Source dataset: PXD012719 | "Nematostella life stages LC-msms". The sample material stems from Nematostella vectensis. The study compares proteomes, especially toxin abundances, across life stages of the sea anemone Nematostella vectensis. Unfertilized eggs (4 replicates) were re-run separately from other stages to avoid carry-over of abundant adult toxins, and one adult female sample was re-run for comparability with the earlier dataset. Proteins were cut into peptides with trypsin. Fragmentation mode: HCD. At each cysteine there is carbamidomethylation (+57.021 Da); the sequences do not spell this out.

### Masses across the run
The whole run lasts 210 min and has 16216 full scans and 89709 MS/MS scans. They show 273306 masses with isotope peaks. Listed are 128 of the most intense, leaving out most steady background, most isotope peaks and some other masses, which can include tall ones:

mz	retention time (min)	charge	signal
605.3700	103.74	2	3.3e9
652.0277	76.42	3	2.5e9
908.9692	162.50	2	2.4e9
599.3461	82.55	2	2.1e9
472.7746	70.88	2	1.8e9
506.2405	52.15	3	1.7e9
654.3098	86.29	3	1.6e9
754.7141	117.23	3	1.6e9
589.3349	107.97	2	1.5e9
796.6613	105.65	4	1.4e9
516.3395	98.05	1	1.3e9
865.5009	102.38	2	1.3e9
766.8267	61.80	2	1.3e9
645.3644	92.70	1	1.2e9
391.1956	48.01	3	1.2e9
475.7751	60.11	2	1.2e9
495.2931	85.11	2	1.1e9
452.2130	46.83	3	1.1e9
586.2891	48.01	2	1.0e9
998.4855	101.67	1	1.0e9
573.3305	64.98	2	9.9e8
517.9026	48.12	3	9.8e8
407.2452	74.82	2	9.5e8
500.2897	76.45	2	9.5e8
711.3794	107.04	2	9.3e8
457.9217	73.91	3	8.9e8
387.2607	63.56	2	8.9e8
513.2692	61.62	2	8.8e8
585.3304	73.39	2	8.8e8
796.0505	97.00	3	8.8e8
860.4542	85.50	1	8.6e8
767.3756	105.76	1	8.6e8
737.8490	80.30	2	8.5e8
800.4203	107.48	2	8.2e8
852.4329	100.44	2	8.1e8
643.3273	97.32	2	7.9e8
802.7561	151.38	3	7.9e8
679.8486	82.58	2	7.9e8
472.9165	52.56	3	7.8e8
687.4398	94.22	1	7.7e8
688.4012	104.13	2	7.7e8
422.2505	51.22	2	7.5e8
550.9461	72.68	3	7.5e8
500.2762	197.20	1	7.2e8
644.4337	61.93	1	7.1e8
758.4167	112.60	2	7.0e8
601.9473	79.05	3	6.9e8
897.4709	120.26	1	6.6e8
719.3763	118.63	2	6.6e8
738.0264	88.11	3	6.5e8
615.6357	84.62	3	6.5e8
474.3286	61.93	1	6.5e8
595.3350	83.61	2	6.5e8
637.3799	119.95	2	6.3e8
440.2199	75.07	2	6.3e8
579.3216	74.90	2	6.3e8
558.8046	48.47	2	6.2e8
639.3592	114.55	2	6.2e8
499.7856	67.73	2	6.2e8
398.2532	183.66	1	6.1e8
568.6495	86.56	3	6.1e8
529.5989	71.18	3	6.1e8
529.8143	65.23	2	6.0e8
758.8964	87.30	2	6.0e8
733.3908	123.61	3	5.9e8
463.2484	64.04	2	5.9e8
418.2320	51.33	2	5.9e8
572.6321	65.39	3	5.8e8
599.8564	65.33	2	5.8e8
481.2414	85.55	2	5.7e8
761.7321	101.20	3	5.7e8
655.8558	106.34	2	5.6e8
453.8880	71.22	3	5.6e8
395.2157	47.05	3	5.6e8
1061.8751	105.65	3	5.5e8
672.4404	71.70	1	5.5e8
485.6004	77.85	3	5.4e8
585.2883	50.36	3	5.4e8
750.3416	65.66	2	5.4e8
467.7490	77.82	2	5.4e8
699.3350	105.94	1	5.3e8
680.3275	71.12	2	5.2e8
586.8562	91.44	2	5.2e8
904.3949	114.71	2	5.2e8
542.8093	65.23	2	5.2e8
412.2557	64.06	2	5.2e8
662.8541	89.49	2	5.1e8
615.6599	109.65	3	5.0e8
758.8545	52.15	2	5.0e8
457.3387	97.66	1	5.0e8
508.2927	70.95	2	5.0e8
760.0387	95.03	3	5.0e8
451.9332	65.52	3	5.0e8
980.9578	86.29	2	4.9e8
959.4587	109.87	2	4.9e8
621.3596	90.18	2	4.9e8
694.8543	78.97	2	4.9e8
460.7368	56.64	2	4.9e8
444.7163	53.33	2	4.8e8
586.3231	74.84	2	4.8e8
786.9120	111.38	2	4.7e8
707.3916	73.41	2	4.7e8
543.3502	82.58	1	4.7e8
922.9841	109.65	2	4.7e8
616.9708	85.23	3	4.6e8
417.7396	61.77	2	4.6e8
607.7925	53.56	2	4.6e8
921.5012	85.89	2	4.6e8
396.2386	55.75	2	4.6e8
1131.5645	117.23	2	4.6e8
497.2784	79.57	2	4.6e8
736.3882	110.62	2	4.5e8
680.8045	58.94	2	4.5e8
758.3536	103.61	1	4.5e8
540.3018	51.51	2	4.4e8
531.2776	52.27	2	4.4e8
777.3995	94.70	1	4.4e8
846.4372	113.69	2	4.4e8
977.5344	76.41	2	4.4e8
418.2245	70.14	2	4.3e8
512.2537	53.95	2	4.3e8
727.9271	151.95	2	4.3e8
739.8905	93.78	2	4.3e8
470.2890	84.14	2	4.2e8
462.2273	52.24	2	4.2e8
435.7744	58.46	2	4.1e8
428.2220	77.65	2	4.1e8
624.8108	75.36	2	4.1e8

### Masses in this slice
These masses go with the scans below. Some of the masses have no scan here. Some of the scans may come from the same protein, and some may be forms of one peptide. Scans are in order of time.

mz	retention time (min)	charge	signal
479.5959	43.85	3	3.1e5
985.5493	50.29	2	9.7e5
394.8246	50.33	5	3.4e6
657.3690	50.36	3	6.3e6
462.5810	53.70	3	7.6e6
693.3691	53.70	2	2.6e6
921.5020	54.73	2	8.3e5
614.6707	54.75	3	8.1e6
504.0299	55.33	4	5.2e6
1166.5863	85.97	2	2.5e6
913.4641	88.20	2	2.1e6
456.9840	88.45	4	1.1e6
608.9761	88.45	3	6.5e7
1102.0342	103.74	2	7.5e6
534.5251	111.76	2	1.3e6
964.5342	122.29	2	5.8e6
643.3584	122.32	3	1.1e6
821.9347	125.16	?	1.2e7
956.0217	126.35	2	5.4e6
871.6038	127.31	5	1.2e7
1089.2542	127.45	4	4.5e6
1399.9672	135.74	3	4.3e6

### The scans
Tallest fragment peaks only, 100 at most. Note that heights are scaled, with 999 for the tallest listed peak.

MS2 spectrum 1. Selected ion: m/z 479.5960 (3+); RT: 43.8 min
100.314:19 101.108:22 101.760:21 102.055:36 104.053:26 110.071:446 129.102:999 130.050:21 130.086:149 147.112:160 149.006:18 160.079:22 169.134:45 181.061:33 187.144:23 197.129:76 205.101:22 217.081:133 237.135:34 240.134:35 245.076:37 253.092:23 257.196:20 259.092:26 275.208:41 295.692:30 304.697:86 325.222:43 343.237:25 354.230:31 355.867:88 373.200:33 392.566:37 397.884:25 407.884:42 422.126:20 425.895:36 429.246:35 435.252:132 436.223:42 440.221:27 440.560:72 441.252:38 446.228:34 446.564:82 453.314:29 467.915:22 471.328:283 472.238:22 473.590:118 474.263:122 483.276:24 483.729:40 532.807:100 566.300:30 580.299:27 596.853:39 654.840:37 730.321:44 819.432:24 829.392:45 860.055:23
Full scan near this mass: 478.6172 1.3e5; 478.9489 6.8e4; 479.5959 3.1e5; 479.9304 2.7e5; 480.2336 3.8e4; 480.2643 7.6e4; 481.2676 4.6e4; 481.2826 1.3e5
Annotated peaks: 147.11 y1 +K | 275.21 y2 +K | 471.33 y4 +PV | 304.70 y5++ +H | 354.23 y6++ +V | 483.28 y8++ +EE | 532.81 y9++ +V | 596.85 y10++ +K | 441.25 y11+++ +E | 245.08 b2 +DE | 472.24 b4 +KV | 730.32 b6 +EE | 829.39 b7 +V | 483.73 b8++ +H | 129.10 y1-H2O | 130.09 y1-NH3 | 257.20 y2-H2O | 453.31 y4-H2O | 474.26 y8-H2O++ | 217.08 a2 | 473.59 parent-H2O+++ | 169.13 internal-PV-CO | 197.13 internal-PV | 237.14 internal-VH | 259.09 internal-EE | 325.22 internal-PVK | 101.11 imm(K) | 102.06 imm(E) | 110.07 imm(H)
Peptide matches: {"DEKVEEVHPVKK": "99%"}
Protein: Calponin-homology (CH) domain-containing protein (NEMVEDRAFT_v1g239614, A7RNL3)

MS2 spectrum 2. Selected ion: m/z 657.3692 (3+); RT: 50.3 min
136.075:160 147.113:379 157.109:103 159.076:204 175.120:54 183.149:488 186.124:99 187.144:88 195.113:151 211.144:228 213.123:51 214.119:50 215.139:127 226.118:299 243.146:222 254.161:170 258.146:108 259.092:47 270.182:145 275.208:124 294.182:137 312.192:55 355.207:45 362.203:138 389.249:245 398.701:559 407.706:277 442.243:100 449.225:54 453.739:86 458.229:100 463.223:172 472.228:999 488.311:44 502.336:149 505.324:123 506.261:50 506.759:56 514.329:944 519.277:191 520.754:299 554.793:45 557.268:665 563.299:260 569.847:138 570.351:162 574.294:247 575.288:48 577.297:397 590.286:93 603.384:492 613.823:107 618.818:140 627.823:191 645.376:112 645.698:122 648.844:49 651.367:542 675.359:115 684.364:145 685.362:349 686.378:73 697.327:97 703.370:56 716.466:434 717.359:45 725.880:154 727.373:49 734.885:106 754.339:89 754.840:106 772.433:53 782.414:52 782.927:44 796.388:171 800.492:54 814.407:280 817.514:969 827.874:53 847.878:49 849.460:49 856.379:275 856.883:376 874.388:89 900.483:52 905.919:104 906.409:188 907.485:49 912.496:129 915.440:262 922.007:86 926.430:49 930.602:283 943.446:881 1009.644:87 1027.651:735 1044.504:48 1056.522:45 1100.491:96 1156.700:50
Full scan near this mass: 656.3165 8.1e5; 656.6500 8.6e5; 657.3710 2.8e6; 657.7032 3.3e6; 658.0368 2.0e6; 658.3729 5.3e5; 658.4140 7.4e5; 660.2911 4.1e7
Annotated peaks: 147.11 y1 +K | 275.21 y2 +K | 389.25 y3 +N | 502.34 y4 +L | 603.38 y5 +T | 716.47 y6 +L | 817.51 y7 +T | 930.60 y8 +L | 1027.65 y9 +P | 514.33 y9++ | 1156.70 y10 +E | 254.16 b2 +RP | 355.21 b3 +T | 442.24 b4 +S | 557.27 b5 +D | 685.36 b6 +K | 814.41 b7 +E | 407.71 b7++ | 943.45 b8 +E | 472.23 b8++ | 520.75 b9++ +P | 577.30 b10++ +L | 627.82 b11++ +T | 684.36 b12++ +L | 734.89 b13++ +T | 912.50 b16++ +LNK | 800.49 y7-NH3 | 1009.64 y9-H2O | 505.32 y9-H2O++ | 569.85 y10-H2O++ | 796.39 b7-H2O | 398.70 b7-H2O++ | 926.43 b8-NH3 | 463.22 b8-H2O++ | 618.82 b11-H2O++ | 675.36 b12-H2O++ | 725.88 b13-H2O++ | 651.37 parent-H2O+++ | 183.15 internal-PL-CO | 187.14 internal-LT-CO | 211.14 internal-PL | 215.14 internal-LT | 243.15 internal-NK | 258.15 internal-KE | 259.09 internal-EE | 294.18 internal-PLT-H2O | 312.19 internal-PLT | 570.35 y10-H2O++ isotope
Peptide matches: {"RPTSDKEEPLTLTLNKK": "99%"}
Protein: Calponin-homology (CH) domain-containing protein (NEMVEDRAFT_v1g239614, A7RNL3)

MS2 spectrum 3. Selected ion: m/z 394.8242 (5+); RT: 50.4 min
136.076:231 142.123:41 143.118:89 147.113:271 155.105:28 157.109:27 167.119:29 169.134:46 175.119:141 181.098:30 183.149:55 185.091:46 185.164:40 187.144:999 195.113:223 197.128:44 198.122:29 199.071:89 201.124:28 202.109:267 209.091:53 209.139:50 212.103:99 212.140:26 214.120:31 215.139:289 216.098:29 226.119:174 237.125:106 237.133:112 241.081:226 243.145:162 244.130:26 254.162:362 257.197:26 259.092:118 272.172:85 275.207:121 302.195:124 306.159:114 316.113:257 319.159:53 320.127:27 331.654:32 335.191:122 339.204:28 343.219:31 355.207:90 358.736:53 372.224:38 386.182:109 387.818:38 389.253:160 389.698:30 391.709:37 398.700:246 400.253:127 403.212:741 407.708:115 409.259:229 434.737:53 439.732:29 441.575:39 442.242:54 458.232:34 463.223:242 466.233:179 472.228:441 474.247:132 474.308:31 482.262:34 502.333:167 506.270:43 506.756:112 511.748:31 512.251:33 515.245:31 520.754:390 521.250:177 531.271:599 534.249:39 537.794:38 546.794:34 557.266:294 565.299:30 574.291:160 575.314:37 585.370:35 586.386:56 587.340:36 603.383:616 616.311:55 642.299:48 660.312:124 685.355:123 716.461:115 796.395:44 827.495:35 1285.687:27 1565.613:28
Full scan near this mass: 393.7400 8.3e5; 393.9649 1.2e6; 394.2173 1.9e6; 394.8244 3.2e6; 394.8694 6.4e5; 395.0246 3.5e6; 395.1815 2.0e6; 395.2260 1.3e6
The same neutral mass as scan 2, in a different charge state and at about the same time. Shared peaks include scan 2's b8++, b9++, y1, y2, y3, y4, y5 and y6.
Annotated peaks: 147.11 y1 +K | 275.21 y2 +K | 389.25 y3 +N | 502.33 y4 +L | 603.38 y5 +T | 302.20 y5++ | 716.46 y6 +L | 358.74 y6++ | 409.26 y7++ +T | 343.22 y9+++ +PL | 254.16 b2 +RP | 355.21 b3 +T | 442.24 b4 +S | 557.27 b5 +D | 685.36 b6 +K | 407.71 b7++ +E | 472.23 b8++ +E | 520.75 b9++ +P | 257.20 y2-H2O | 372.22 y3-NH3 | 585.37 y5-H2O | 400.25 y7-H2O++ | 237.13 b2-NH3 | 796.40 b7-H2O | 398.70 b7-H2O++ | 463.22 b8-H2O++ | 511.75 b9-H2O++ | 512.25 b9-H2O++ isotope
Peptide matches: {"RPTSDKEEPLTLTLNKK": "99%"}
Protein: Calponin-homology (CH) domain-containing protein (NEMVEDRAFT_v1g239614, A7RNL3)

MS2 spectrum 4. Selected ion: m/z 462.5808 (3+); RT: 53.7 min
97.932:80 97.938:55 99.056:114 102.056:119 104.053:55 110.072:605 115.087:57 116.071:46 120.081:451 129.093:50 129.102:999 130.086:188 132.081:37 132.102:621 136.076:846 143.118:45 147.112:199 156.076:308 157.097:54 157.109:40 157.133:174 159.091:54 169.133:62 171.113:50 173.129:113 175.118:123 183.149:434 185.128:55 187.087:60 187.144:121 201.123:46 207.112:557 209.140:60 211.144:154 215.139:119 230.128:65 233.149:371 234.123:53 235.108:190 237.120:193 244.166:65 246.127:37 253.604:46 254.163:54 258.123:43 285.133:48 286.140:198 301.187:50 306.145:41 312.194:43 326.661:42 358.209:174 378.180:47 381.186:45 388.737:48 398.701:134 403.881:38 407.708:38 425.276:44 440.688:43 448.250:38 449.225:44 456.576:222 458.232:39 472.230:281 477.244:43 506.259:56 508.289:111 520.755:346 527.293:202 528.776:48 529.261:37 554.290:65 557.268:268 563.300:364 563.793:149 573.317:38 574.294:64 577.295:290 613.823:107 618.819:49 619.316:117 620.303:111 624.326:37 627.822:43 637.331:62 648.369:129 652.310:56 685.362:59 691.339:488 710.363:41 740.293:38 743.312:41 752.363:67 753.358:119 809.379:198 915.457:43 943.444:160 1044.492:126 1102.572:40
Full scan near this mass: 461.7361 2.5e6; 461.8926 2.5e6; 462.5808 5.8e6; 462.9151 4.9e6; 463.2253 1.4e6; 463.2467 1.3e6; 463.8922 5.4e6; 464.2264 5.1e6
Compared with scan 3, this peptide measures about 584.36 Da lighter. Shared peaks include that scan's b2, b5, b6, b7++, b8++ and b9++. Shifted by that mass: that scan's y6 to 132.10 (y1 here).
Annotated peaks: 132.10 y1 +L | 233.15 y2 +T | 254.16 b2 +RP | 557.27 b5 +TSD | 685.36 b6 +K | 407.71 b7++ +E | 943.44 b8 +E | 472.23 b8++ | 520.76 b9++ +P | 577.30 b10++ +L | 627.82 b11++ +T | 215.14 y2-H2O | 425.28 y4-H2O | 398.70 b7-H2O++ | 618.82 b11-H2O++ | 619.32 b11-NH3++ | 915.46 a8 | 456.58 parent-H2O+++ | 286.14 internal-PTS | 312.19 internal-PLT | 529.26 internal-PTSDK | 102.06 imm(E)
Peptide matches: {"RPTSDKEEPLTL": "99%"}
Protein: Calponin-homology (CH) domain-containing protein (NEMVEDRAFT_v1g239614, A7RNL3)

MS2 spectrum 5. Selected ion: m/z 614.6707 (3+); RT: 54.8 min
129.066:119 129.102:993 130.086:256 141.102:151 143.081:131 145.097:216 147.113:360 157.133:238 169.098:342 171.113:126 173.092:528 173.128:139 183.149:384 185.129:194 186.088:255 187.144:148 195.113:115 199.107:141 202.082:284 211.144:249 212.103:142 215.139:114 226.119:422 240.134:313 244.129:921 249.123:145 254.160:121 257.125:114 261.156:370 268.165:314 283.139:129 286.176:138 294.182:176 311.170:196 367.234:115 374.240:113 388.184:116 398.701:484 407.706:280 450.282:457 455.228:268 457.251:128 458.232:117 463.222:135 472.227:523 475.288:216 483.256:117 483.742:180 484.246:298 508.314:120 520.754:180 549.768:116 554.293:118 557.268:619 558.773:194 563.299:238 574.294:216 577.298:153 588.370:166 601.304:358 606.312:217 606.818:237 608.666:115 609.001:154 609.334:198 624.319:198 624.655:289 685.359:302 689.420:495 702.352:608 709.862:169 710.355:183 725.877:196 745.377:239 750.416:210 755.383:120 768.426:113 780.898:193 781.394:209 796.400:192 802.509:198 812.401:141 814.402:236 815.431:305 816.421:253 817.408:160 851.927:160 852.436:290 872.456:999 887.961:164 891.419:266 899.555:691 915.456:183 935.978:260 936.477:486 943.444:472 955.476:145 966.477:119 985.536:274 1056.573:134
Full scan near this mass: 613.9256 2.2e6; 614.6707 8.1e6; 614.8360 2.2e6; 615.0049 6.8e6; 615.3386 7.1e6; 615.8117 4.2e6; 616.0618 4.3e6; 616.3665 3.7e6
Compared with scan 3, this peptide measures about 128.09 Da lighter. The peaks in common include that scan's b2, b5, b6, b7++, b8++, b9++ and y1. Moved by the same mass: that scan's y3 to 261.16 (y2 here), y4 to 374.24 (y3 here), y5 to 475.29 (y4 here), y6 to 588.37 (y5 here).
Annotated peaks: 147.11 y1 +K | 261.16 y2 +N | 374.24 y3 +L | 475.29 y4 +T | 588.37 y5 +L | 689.42 y6 +T | 802.51 y7 +L | 899.56 y8 +P | 450.28 y8++ | 254.16 b2 +RP | 557.27 b5 +TSD | 685.36 b6 +K | 814.40 b7 +E | 407.71 b7++ | 943.44 b8 +E | 472.23 b8++ | 520.75 b9++ +P | 577.30 b10++ +L | 129.10 y1-H2O | 130.09 y1-NH3 | 244.13 y2-NH3 | 286.18 y5-NH3++ | 796.40 b7-H2O | 398.70 b7-H2O++ | 463.22 b8-H2O++ | 725.88 b13-H2O++ | 915.46 a8 | 608.67 parent-H2O+++ | 609.00 parent-NH3+++ | 609.33 parent-NH3+++ isotope
Peptide matches: {"RPTSDKEEPLTLTLNK": "99%"}
Protein: Calponin-homology (CH) domain-containing protein (NEMVEDRAFT_v1g239614, A7RNL3)

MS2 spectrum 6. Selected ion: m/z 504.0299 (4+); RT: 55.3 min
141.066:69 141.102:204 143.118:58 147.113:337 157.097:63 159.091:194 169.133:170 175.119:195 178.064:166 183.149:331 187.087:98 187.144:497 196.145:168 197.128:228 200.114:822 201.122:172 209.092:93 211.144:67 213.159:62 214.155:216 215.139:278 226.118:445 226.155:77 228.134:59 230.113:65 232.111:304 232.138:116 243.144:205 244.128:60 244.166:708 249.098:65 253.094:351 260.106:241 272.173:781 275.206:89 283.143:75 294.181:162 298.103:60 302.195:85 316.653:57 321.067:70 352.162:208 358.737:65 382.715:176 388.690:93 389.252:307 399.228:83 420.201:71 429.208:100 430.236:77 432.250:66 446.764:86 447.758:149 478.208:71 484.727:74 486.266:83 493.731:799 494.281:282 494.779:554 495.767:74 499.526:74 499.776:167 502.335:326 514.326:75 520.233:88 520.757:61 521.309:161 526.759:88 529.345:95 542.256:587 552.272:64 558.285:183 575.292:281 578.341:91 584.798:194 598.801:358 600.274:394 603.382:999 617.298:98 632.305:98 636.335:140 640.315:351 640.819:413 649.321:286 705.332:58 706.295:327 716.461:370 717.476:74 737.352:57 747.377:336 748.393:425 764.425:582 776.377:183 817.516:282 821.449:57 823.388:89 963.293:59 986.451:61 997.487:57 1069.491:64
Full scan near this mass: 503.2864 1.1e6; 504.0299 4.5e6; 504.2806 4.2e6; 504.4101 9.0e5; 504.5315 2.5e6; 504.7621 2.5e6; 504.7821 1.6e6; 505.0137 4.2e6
Against scan 2, the neutral mass is about 43.00 Da heavier. Shared peaks include that scan's y1, y2, y3, y4, y5, y6, y7 and y9++. Moved by the same mass, divided by the ion's charge: scan 2's b5 to 600.27, b7++ to 429.21, b8 to 986.45, b8++ to 493.73, b9++ to 542.26.
Annotated peaks: 147.11 y1 +K | 275.21 y2 +K | 389.25 y3 +N | 502.34 y4 +L | 603.38 y5 +T | 302.20 y5++ | 716.46 y6 +L | 358.74 y6++ | 817.52 y7 +T | 514.33 y9++ +PL | 200.11 b1 +(+43.01)-R | 600.27 b5 | 429.21 b7++ +KE | 986.45 b8 +E | 493.73 b8++ | 542.26 b9++ +P | 598.80 b10++ +L | 649.32 b11++ +T | 420.20 b7-H2O++ | 484.73 b8-H2O++ | 640.32 b11-H2O++ | 747.38 b13-H2O++ | 499.53 parent-H2O++++ | 499.78 parent-NH3++++ | 640.82 b11-H2O++ isotope
Peptide matches: {"(+43.01)-RPTSDKEEPLTLTLNKK": "80%"}
Protein: Calponin-homology (CH) domain-containing protein (NEMVEDRAFT_v1g239614, A7RNL3), if the peptide is right

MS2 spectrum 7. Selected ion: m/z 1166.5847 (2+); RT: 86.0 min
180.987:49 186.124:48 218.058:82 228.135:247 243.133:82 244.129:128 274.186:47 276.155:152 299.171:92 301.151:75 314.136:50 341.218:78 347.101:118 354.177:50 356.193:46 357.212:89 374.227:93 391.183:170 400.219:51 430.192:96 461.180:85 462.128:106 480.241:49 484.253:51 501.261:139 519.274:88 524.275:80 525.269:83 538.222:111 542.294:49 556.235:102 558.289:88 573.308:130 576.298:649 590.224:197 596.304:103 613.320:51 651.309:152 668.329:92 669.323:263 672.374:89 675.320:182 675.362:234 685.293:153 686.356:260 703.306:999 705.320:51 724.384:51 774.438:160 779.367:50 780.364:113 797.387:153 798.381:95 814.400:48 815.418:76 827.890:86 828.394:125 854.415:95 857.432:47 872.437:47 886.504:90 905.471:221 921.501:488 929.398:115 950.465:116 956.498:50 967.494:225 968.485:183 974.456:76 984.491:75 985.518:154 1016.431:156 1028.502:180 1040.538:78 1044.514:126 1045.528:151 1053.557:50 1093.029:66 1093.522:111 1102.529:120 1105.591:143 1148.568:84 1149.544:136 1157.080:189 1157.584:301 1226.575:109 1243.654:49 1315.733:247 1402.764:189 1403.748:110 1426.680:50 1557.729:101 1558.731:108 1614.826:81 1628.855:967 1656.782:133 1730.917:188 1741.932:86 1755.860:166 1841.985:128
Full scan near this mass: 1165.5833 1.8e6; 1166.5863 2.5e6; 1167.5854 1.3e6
Annotated peaks: 276.16 y2 +EK | 391.18 y3 +D | 519.27 y4 +K | 576.30 y5 +G | 675.36 y6 +V | 774.44 y7 +V | 905.47 y8 +M | 1105.59 y10 +SI | 1315.73 y12 +PI | 1402.76 y13 +S | 1628.86 y15 +PE | 1741.93 y16 +L | 1044.51 y19++ +GCE | 244.13 b2 +KD | 301.15 b3 +G | 461.18 b4 +C | 590.22 b5 +E | 703.31 b6 +L | 929.40 b8 +PE | 1016.43 b9 +S | 1226.58 b11 +PI | 1426.68 b13 +SI | 1557.73 b14 +M | 779.37 b14++ | 1656.78 b15 +V | 1755.86 b16 +V | 1028.50 b19++ +GKD | 1093.03 b20++ +E | 501.26 y4-H2O | 558.29 y5-H2O | 1093.52 y20-NH3++ | 685.29 b6-H2O | 1157.08 parent-H2O++ | 1157.58 parent-NH3++ | 186.12 internal-GK | 218.06 internal-GC | 243.13 internal-EL | 314.14 internal-PES | 347.10 internal-GCE | 400.22 internal-VGKD | 430.19 internal-GKDE | 462.13 internal-DGCE | 1558.73 b14 isotope
Peptide matches: {"KDGCELPESPISIMVVGKDEK isolated at M+1": "99%"}
Protein: Calponin-homology (CH) domain-containing protein (NEMVEDRAFT_v1g239614, A7RNL3)

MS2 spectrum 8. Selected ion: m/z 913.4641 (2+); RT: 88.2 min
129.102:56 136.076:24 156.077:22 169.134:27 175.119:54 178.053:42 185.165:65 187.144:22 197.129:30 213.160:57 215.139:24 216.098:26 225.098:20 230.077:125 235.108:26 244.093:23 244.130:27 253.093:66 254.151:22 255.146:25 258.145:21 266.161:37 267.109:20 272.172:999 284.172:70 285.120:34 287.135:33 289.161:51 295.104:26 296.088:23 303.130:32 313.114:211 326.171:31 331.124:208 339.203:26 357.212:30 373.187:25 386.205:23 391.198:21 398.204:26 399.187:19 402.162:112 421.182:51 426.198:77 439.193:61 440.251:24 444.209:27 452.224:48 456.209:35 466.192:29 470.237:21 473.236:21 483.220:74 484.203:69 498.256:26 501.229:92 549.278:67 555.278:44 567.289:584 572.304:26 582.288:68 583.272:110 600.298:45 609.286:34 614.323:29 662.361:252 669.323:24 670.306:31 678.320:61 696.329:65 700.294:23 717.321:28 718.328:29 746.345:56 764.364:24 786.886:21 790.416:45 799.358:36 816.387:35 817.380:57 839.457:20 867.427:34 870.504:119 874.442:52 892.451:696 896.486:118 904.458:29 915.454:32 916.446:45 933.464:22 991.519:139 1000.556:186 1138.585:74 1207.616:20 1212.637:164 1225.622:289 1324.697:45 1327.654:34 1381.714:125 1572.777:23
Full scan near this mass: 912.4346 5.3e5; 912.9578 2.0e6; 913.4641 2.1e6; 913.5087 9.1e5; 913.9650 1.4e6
Annotated peaks: 284.17 y2 +HK | 470.24 y4 +GE | 567.29 y5 +P | 696.33 y6 +E | 892.45 y8 +PV | 991.52 y9 +V | 1138.59 y10 +F | 1225.62 y11 +S | 1324.70 y12 +V | 1381.71 y13 +G | 230.08 b2 +DN | 331.12 b3 +T | 444.21 b4 +L | 501.23 b5 +G | 600.30 b6 +V | 933.46 b9 +SFV | 129.10 y1-H2O | 266.16 y2-H2O | 452.22 y4-H2O | 549.28 y5-H2O | 678.32 y6-H2O | 874.44 y8-H2O | 1207.62 y11-H2O | 313.11 b3-H2O | 426.20 b4-H2O | 483.22 b5-H2O | 484.20 b5-NH3 | 582.29 b6-H2O | 583.27 b6-NH3 | 669.32 b7-H2O | 670.31 b7-NH3 | 816.39 b8-H2O | 817.38 b8-NH3 | 915.45 b9-H2O | 916.45 b9-NH3 | 303.13 a3 | 473.24 a5 | 572.30 a6 | 169.13 internal-VP-CO | 187.14 internal-TL-CO | 197.13 internal-VP | 215.14 internal-TL | 216.10 internal-NT | 235.11 internal-SF | 244.13 internal-GVS | 267.11 internal-EH | 326.17 internal-PVE | 357.21 internal-LGVS | 386.21 internal-NTLG | 391.20 internal-GVSF | 421.18 internal-PGEH | 609.29 internal-PVEPGE
Peptide matches: {"DNTLGVSFVPVEPGEHK isolated at M+1": "99%"}
Protein: Calponin-homology (CH) domain-containing protein (NEMVEDRAFT_v1g239614, A7RNL3)

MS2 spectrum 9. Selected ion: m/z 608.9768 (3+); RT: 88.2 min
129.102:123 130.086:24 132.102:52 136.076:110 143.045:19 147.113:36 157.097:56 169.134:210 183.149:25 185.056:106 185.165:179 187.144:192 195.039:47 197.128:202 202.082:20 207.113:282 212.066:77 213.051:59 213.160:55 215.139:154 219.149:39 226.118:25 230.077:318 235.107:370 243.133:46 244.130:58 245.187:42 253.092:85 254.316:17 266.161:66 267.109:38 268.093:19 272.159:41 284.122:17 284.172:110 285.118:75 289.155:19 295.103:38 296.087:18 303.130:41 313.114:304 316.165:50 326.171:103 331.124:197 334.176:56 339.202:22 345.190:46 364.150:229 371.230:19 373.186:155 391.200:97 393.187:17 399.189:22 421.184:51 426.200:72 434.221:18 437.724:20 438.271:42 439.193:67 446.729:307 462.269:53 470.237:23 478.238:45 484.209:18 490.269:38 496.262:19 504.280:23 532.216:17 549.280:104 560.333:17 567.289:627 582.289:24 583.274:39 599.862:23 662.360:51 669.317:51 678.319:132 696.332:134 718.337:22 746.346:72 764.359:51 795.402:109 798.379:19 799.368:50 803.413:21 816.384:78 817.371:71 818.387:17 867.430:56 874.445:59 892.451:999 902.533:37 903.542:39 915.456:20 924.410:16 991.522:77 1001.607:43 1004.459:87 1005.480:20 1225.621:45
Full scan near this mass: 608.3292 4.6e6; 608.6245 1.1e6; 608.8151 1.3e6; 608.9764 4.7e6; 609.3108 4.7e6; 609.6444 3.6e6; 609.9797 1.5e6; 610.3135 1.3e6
Annotated peaks: 147.11 y1 +K | 284.17 y2 +H | 207.11 y3++ +E | 470.24 y4 +G | 567.29 y5 +P | 696.33 y6 +E | 795.40 y7 +V | 892.45 y8 +P | 446.73 y8++ | 991.52 y9 +V | 496.26 y9++ | 1225.62 y11 +SF | 230.08 b2 +DN | 331.12 b3 +T | 129.10 y1-H2O | 130.09 y1-NH3 | 266.16 y2-H2O | 549.28 y5-H2O | 678.32 y6-H2O | 874.45 y8-H2O | 437.72 y8-H2O++ | 212.07 b2-H2O | 213.05 b2-NH3 | 313.11 b3-H2O | 426.20 b4-H2O | 582.29 b6-H2O | 583.27 b6-NH3 | 669.32 b7-H2O | 816.38 b8-H2O | 817.37 b8-NH3 | 915.46 b9-H2O | 202.08 a2 | 303.13 a3 | 157.10 internal-GV | 169.13 internal-VP-CO | 187.14 internal-TL-CO | 197.13 internal-VP | 215.14 internal-TL | 226.12 internal-GVS-H2O | 235.11 internal-SF | 244.13 internal-GVS | 267.11 internal-EH | 272.16 internal-TLG | 284.12 internal-EPG | 316.17 internal-VSF-H2O | 326.17 internal-PVE | 334.18 internal-VSF | 371.23 internal-TLGV | 391.20 internal-GVSF | 421.18 internal-PGEH
Peptide matches: {"DNTLGVSFVPVEPGEHK": "99%"}
Protein: Calponin-homology (CH) domain-containing protein (NEMVEDRAFT_v1g239614, A7RNL3)

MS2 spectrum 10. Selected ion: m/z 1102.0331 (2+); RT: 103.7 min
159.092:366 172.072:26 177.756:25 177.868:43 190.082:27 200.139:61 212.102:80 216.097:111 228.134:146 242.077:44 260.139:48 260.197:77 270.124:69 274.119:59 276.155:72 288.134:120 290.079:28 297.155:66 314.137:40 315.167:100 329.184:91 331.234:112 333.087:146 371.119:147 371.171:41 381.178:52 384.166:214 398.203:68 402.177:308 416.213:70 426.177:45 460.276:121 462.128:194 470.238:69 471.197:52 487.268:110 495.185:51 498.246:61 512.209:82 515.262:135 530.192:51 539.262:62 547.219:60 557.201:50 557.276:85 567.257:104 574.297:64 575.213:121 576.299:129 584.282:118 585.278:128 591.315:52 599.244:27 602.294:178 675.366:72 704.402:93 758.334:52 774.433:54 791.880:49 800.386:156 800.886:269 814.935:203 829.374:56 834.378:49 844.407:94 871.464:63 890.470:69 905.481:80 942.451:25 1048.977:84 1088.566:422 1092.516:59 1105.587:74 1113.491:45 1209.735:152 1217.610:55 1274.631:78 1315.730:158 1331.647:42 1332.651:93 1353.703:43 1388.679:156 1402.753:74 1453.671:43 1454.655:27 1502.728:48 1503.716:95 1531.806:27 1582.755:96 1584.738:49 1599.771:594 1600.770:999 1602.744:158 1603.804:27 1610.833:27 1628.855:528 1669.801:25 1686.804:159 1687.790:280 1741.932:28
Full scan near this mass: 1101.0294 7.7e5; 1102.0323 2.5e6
Annotated peaks: 276.16 y2 +EK | 576.30 y5 +GKD | 675.37 y6 +V | 774.43 y7 +V | 905.48 y8 +M | 1105.59 y10 +SI | 1315.73 y12 +PI | 1402.75 y13 +S | 1531.81 y14 +E | 1628.86 y15 +P | 814.94 y15++ | 1741.93 y16 +L | 871.46 y16++ | 333.09 b3 +DGC | 462.13 b4 +E | 575.21 b5 +L | 1088.57 y10-NH3 | 1610.83 y15-H2O | 557.20 b5-H2O | 547.22 a5 | 314.14 internal-PES
Peptide matches: {"DGCELPESPISIMVVGKDEK": "99%"}
Protein: Calponin-homology (CH) domain-containing protein (NEMVEDRAFT_v1g239614, A7RNL3)

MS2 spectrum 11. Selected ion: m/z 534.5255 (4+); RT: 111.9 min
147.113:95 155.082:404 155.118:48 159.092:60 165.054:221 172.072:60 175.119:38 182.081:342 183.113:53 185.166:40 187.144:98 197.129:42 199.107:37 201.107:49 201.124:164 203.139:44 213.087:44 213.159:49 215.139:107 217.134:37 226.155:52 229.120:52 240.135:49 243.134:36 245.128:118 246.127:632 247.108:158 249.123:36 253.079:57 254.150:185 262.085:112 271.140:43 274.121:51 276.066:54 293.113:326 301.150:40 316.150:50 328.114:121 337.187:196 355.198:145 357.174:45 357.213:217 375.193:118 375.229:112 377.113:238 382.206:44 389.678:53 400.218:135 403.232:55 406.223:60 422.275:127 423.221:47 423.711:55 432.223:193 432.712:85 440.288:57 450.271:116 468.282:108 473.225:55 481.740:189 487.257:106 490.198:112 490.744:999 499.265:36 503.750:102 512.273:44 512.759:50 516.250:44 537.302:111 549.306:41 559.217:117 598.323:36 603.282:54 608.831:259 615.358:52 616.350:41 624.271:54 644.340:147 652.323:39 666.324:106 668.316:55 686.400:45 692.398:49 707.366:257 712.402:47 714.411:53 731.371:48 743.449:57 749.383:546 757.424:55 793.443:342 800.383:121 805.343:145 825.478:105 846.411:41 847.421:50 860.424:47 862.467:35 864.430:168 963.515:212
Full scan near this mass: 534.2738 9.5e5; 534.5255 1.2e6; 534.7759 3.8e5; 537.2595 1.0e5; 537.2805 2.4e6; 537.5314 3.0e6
Annotated peaks: 147.11 y1 +K | 422.28 y3 +FK | 537.30 y4 +D | 652.32 y5 +D | 749.38 y6 +P | 375.19 y6++ | 862.47 y7 +L | 963.52 y8 +T | 608.83 y11++ +PGV | 406.22 y11+++ | 262.09 b2 +TC | 377.11 b3 +D | 490.20 b4 +L | 805.34 b7 +SLD | 731.37 y6-H2O | 423.22 y7-NH3++ | 559.22 b5-H2O | 254.15 internal-PGV | 316.15 internal-DLS | 328.11 internal-PDD | 355.20 internal-PGVT | 468.28 internal-PGVTL
Peptide matches: {"TCDLSLDIPGVTLPDDFKK isolated at M+1": "99%"}
Protein: Calponin-homology (CH) domain-containing protein (NEMVEDRAFT_v1g239614, A7RNL3)

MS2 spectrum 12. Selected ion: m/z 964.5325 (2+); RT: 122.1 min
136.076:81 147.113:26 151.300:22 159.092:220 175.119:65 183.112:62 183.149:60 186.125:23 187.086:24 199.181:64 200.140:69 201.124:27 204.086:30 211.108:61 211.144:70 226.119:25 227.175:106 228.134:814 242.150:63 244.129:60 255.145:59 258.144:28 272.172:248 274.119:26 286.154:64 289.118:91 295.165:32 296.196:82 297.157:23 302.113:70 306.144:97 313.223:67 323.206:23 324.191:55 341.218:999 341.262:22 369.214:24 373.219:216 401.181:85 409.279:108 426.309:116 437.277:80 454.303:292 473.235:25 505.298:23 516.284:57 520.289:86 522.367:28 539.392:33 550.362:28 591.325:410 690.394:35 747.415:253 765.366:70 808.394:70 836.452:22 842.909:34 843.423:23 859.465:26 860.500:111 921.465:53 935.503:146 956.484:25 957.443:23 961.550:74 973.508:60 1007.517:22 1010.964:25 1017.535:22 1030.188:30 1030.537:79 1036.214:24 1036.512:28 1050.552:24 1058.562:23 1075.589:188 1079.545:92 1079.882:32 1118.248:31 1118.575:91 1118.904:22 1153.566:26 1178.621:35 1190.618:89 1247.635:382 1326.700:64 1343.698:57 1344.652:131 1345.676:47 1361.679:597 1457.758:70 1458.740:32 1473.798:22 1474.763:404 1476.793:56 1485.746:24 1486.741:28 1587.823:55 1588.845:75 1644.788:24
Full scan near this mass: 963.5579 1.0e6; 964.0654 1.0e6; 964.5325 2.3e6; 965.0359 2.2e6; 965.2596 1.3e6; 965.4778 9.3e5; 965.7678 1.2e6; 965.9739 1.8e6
Annotated peaks: 175.12 y1 +R | 272.17 y2 +P | 373.22 y3 +T | 520.29 y4 +F | 591.33 y5 +A | 690.39 y6 +V | 747.42 y7 +G | 860.50 y8 +L | 961.55 y9 +T | 1075.59 y10 +N | 1190.62 y11 +D | 1247.64 y12 +G | 1361.68 y13 +N | 1474.76 y14 +L | 228.13 b2 +LN | 341.22 b3 +L | 454.30 b4 +L | 255.15 y2-NH3 | 1058.56 y10-NH3 | 1344.65 y13-NH3 | 211.11 b2-NH3 | 323.21 b3-H2O | 324.19 b3-NH3 | 437.28 b4-NH3 | 550.36 b5-NH3 | 836.45 b8-NH3 | 1050.55 b10-H2O | 200.14 a2 | 313.22 a3 | 426.31 a4 | 199.18 internal-LL-CO | 227.18 internal-LL
Peptide matches: {"LNLLLNGDNTLGVAFTPR": "99%"}
Protein: Calponin-homology (CH) domain-containing protein (NEMVEDRAFT_v1g239614, A7RNL3)

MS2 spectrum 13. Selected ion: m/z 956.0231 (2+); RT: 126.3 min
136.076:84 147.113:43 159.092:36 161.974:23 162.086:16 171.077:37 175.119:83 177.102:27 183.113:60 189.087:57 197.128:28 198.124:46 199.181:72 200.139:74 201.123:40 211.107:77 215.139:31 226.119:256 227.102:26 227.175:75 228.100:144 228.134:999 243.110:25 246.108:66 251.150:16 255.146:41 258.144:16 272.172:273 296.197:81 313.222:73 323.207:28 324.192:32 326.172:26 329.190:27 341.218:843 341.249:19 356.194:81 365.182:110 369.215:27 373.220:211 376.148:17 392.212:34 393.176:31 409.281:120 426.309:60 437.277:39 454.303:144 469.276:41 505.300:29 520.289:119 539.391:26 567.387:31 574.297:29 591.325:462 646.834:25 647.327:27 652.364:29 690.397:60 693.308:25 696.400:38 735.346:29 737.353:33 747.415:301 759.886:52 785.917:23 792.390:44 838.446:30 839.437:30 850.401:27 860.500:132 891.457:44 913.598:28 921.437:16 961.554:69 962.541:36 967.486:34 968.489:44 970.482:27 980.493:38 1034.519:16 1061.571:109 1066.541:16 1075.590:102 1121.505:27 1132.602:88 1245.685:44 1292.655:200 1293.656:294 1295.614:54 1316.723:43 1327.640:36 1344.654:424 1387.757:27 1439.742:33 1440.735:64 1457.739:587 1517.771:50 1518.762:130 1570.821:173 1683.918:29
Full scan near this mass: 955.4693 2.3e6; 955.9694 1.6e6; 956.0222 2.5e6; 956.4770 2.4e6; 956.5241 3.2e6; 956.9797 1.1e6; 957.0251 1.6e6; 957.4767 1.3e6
Against scan 12, this peptide measures about 17.02 Da lighter. Recurring here: scan 12's y3, y4, y5, y6, y7, y8, y9 and y10. Shifted by that mass: that scan's y13 to 1344.65, y14 to 1457.74.
Annotated peaks: 175.12 y1 +R | 272.17 y2 +P | 373.22 y3 +T | 520.29 y4 +F | 591.33 y5 +A | 690.40 y6 +V | 747.42 y7 +G | 860.50 y8 +L | 961.55 y9 +T | 1075.59 y10 +N | 1344.65 y13 +N(-17.03)GD | 1457.74 y14 +L | 1570.82 y15 +L | 785.92 y15++ | 1683.92 y16 +L | 228.13 b2 +LN | 341.22 b3 +L | 454.30 b4 +L | 567.39 b5 +L | 255.15 y2-NH3 | 356.19 y3-NH3 | 574.30 y5-NH3 | 1327.64 y13-NH3 | 211.11 b2-NH3 | 323.21 b3-H2O | 324.19 b3-NH3 | 437.28 b4-NH3 | 1034.52 b10-NH3 | 200.14 a2 | 313.22 a3 | 426.31 a4 | 539.39 a5 | 197.13 internal-TL-H2O | 199.18 internal-LL-CO | 215.14 internal-TL | 227.18 internal-LL
Peptide matches: {"LNLLLN(-17.03)GDNTLGVAFTPR": "70%"}
Protein: Calponin-homology (CH) domain-containing protein (NEMVEDRAFT_v1g239614, A7RNL3), if the peptide is right

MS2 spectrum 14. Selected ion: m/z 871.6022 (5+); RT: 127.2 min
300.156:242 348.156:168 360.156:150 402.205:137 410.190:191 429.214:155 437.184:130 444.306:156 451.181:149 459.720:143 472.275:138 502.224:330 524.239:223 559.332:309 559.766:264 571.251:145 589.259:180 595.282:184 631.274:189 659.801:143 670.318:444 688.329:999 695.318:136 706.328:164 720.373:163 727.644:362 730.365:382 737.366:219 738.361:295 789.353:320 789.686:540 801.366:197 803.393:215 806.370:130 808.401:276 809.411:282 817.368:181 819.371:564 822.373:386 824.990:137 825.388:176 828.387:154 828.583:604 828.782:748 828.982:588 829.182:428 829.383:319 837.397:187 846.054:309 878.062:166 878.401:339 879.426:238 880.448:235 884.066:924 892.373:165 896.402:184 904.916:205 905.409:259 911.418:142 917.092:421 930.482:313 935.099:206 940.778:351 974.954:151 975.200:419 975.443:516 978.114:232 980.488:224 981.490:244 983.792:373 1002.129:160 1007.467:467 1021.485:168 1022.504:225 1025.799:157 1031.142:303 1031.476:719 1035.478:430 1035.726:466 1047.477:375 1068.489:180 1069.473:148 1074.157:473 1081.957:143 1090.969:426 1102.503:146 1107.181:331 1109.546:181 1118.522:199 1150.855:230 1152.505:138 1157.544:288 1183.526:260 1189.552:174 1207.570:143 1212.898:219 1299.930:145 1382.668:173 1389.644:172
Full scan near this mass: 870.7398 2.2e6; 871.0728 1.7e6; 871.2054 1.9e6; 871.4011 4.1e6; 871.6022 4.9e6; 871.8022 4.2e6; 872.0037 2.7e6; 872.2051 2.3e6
Annotated peaks: 444.31 y3 +LRR | 559.33 y4 +D | 803.39 y6 +ED | 402.21 y6++ | 459.72 y7++ +D | 688.33 y11++ | 904.92 y14++ +CCL | 1090.97 y17++ +PCD | 727.64 y17+++ | 1183.53 y19++ +GK | 789.35 y19+++ | 822.37 y20+++ +V | 846.05 y21+++ +A | 884.07 y22+++ +N | 917.09 y23+++ +V | 940.78 y24+++ +A | 983.79 y25+++ +E | 1007.47 y26+++ +A | 1031.14 y27+++ +A | 1074.16 y28+++ +E | 1107.18 y29+++ +V | 1150.86 y30+++ +M | 1212.90 y32+++ +SV | 828.39 y37^5 | 1047.48 y8-H2O | 524.24 y8-H2O++ | 896.40 y14-NH3++ | 1081.96 y17-H2O++ | 300.16 internal-VEA | 348.16 internal-SPY | 360.16 internal-MVE | 589.26 internal-PGSPYS | 789.69 y19+++ isotope | 828.58 y37^5 isotope | 828.78 y37^5 2nd isotope | 828.98 y37^5 3rd isotope | 905.41 y14++ isotope | 1031.48 y27+++ isotope
Peptide matches: {"DVPGSPYSVMVEAAEAVNAVGKPCDCCLPGRFDEDDLRR isolated at M+2": "75%", "DVPGSPYSVMVEAAEAVN(+0.98)AVGKPCDCCLPGRFDEDDLRR isolated at M+1": "25%"}
Deamidation and a 13C precursor both add about 1 Da.
Protein: Calponin-homology (CH) domain-containing protein (NEMVEDRAFT_v1g239614, A7RNL3)

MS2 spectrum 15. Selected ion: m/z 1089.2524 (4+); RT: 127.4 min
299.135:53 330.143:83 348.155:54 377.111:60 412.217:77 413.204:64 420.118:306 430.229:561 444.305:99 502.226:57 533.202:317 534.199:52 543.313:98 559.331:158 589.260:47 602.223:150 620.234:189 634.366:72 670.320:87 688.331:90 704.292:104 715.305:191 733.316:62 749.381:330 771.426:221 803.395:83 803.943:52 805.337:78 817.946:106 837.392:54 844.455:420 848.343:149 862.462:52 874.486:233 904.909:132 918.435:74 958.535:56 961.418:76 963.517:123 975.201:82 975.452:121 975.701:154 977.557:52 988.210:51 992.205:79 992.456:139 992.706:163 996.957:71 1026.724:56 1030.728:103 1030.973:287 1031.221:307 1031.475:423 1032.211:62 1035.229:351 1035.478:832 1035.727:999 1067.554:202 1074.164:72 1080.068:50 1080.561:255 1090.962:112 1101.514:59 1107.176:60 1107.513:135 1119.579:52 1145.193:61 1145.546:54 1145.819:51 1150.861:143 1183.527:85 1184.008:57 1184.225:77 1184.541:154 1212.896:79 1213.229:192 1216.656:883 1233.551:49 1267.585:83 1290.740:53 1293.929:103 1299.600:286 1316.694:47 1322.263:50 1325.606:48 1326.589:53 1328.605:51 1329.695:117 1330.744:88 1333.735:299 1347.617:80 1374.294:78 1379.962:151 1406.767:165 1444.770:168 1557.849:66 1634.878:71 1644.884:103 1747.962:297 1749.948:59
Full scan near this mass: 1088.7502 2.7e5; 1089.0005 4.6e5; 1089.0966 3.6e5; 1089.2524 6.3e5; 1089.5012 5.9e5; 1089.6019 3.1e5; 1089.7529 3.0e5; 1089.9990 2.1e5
Annotated peaks: 444.31 y3 +LRR | 559.33 y4 +D | 803.40 y6 +ED | 918.44 y7 +D | 688.33 y11++ | 904.91 y14++ +CCL | 1090.96 y17++ +PCD | 1183.53 y19++ +GK | 1325.61 y22++ +NAV | 1074.16 y28+++ | 1107.18 y29+++ +V | 1150.86 y30+++ +M | 1212.90 y32+++ +SV | 1299.60 y34+++ +PY | 1328.61 y35+++ +S | 1347.62 y36+++ +G | 1379.96 y37+++ +P | 1035.23 y37++++ | 1145.55 b32+++ | 1035.48 y37++++ isotope | 1035.73 y37++++ 2nd isotope | 1107.51 y29+++ isotope | 1213.23 y32+++ isotope
Peptide matches: {"DVPGSPYSVMVEAAEAVNAVGKPCDCCLPGRFDEDDLRR isolated at M+2": "85%"}
Protein: Calponin-homology (CH) domain-containing protein (NEMVEDRAFT_v1g239614, A7RNL3)

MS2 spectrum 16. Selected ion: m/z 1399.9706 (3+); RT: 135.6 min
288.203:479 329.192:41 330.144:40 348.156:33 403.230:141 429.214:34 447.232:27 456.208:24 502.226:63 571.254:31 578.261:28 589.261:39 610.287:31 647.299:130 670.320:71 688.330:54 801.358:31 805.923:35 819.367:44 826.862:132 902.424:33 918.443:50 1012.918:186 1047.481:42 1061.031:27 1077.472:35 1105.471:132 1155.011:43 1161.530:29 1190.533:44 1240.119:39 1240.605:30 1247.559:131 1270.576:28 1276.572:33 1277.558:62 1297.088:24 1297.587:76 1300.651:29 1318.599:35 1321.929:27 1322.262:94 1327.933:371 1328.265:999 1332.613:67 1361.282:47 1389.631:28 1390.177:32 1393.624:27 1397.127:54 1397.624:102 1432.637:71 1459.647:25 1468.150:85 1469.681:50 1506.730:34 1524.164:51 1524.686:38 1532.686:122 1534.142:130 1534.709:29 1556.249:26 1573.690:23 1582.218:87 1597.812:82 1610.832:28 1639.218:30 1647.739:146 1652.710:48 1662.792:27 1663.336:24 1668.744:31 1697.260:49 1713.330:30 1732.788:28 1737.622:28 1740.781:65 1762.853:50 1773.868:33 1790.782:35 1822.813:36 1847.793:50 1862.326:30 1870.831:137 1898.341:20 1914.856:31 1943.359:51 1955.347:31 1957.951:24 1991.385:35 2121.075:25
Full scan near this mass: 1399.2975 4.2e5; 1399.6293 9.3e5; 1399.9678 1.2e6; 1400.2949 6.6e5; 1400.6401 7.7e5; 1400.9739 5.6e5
Annotated peaks: 288.20 y2 +LR | 403.23 y3 +D | 647.30 y5 +ED | 610.29 y10++ | 1652.71 y13 +CCL | 826.86 y13++ | 1012.92 y16++ +PCD | 1105.47 y18++ +GK | 1155.01 y19++ +V | 1190.53 y20++ +A | 1247.56 y21++ +N | 1297.09 y22++ +V | 1397.13 y24++ +EA | 1468.15 y26++ +AA | 1582.22 y28++ +VE | 1647.74 y29++ +M | 1697.26 y30++ +V | 1740.78 y31++ +S | 1870.83 y33++ +PY | 1991.39 y36++ +PGS | 1327.93 y36+++ | 456.21 b5 | 902.42 b9 | 1332.61 b13 | 1532.69 b15 +AE | 1432.64 b27++ | 1047.48 y8-H2O | 1459.65 y26-NH3++ | 1524.16 y27-NH3++ | 1573.69 y28-NH3++ | 1639.22 y29-NH3++ | 1862.33 y33-NH3++ | 1393.62 parent-NH3+++ | 330.14 internal-SPY-H2O | 348.16 internal-SPY | 502.23 internal-PGSPY | 578.26 internal-PYSVM | 589.26 internal-PGSPYS | 1297.59 y22++ isotope | 1328.27 y36+++ isotope | 1397.62 y24++ isotope
Peptide matches: {"DVPGSPYSVMVEAAEAVNAVGKPCDCCLPGRFDEDDLR isolated at M+2": "99%"}
Protein: Calponin-homology (CH) domain-containing protein (NEMVEDRAFT_v1g239614, A7RNL3)

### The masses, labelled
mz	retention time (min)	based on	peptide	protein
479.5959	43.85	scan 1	DEKVEEVHPVKK	Calponin-homology (CH) domain-containing protein (A7RNL3)
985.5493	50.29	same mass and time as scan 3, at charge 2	RPTSDKEEPLTLTLNKK	Calponin-homology (CH) domain-containing protein (A7RNL3)
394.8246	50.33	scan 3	RPTSDKEEPLTLTLNKK	Calponin-homology (CH) domain-containing protein (A7RNL3)
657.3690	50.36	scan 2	RPTSDKEEPLTLTLNKK	Calponin-homology (CH) domain-containing protein (A7RNL3)
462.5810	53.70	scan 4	RPTSDKEEPLTL	Calponin-homology (CH) domain-containing protein (A7RNL3)
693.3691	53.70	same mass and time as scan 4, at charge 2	RPTSDKEEPLTL	Calponin-homology (CH) domain-containing protein (A7RNL3)
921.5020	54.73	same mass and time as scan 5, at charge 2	RPTSDKEEPLTLTLNK	Calponin-homology (CH) domain-containing protein (A7RNL3)
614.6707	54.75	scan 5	RPTSDKEEPLTLTLNK	Calponin-homology (CH) domain-containing protein (A7RNL3)
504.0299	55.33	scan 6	(+43.01)-RPTSDKEEPLTLTLNKK (uncertain)	Calponin-homology (CH) domain-containing protein (A7RNL3), if the peptide is right
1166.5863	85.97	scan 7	KDGCELPESPISIMVVGKDEK isolated at M+1	Calponin-homology (CH) domain-containing protein (A7RNL3)
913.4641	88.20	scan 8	DNTLGVSFVPVEPGEHK isolated at M+1	Calponin-homology (CH) domain-containing protein (A7RNL3)
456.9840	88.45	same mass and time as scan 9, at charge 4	DNTLGVSFVPVEPGEHK	Calponin-homology (CH) domain-containing protein (A7RNL3)
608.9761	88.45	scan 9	DNTLGVSFVPVEPGEHK	Calponin-homology (CH) domain-containing protein (A7RNL3)
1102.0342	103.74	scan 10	DGCELPESPISIMVVGKDEK	Calponin-homology (CH) domain-containing protein (A7RNL3)
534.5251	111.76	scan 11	TCDLSLDIPGVTLPDDFKK isolated at M+1	Calponin-homology (CH) domain-containing protein (A7RNL3)
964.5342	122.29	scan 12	LNLLLNGDNTLGVAFTPR	Calponin-homology (CH) domain-containing protein (A7RNL3)
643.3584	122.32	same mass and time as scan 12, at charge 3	LNLLLNGDNTLGVAFTPR	Calponin-homology (CH) domain-containing protein (A7RNL3)
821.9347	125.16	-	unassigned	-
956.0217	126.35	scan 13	LNLLLN(-17.03)GDNTLGVAFTPR (uncertain)	Calponin-homology (CH) domain-containing protein (A7RNL3), if the peptide is right
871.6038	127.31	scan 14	DVPGSPYSVMVEAAEAVNAVGKPCDCCLPGRFDEDDLRR isolated at M+2 (uncertain)	Calponin-homology (CH) domain-containing protein (A7RNL3)
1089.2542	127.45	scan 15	DVPGSPYSVMVEAAEAVNAVGKPCDCCLPGRFDEDDLRR isolated at M+2	Calponin-homology (CH) domain-containing protein (A7RNL3)
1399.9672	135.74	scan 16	DVPGSPYSVMVEAAEAVNAVGKPCDCCLPGRFDEDDLR isolated at M+2	Calponin-homology (CH) domain-containing protein (A7RNL3)

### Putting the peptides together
- Scans 1, 2, 3, 4, 5, 7, 8, 9, 10, 11, 12, 14, 15 and 16: 11 peptides of Calponin-homology (CH) domain-containing protein (NEMVEDRAFT_v1g239614, A7RNL3). These scans cover residues 2464-2481, 2492-2540, 2547-2580 and 2589-2627 of its 3367 residues. Scans 6 and 13 may belong here too.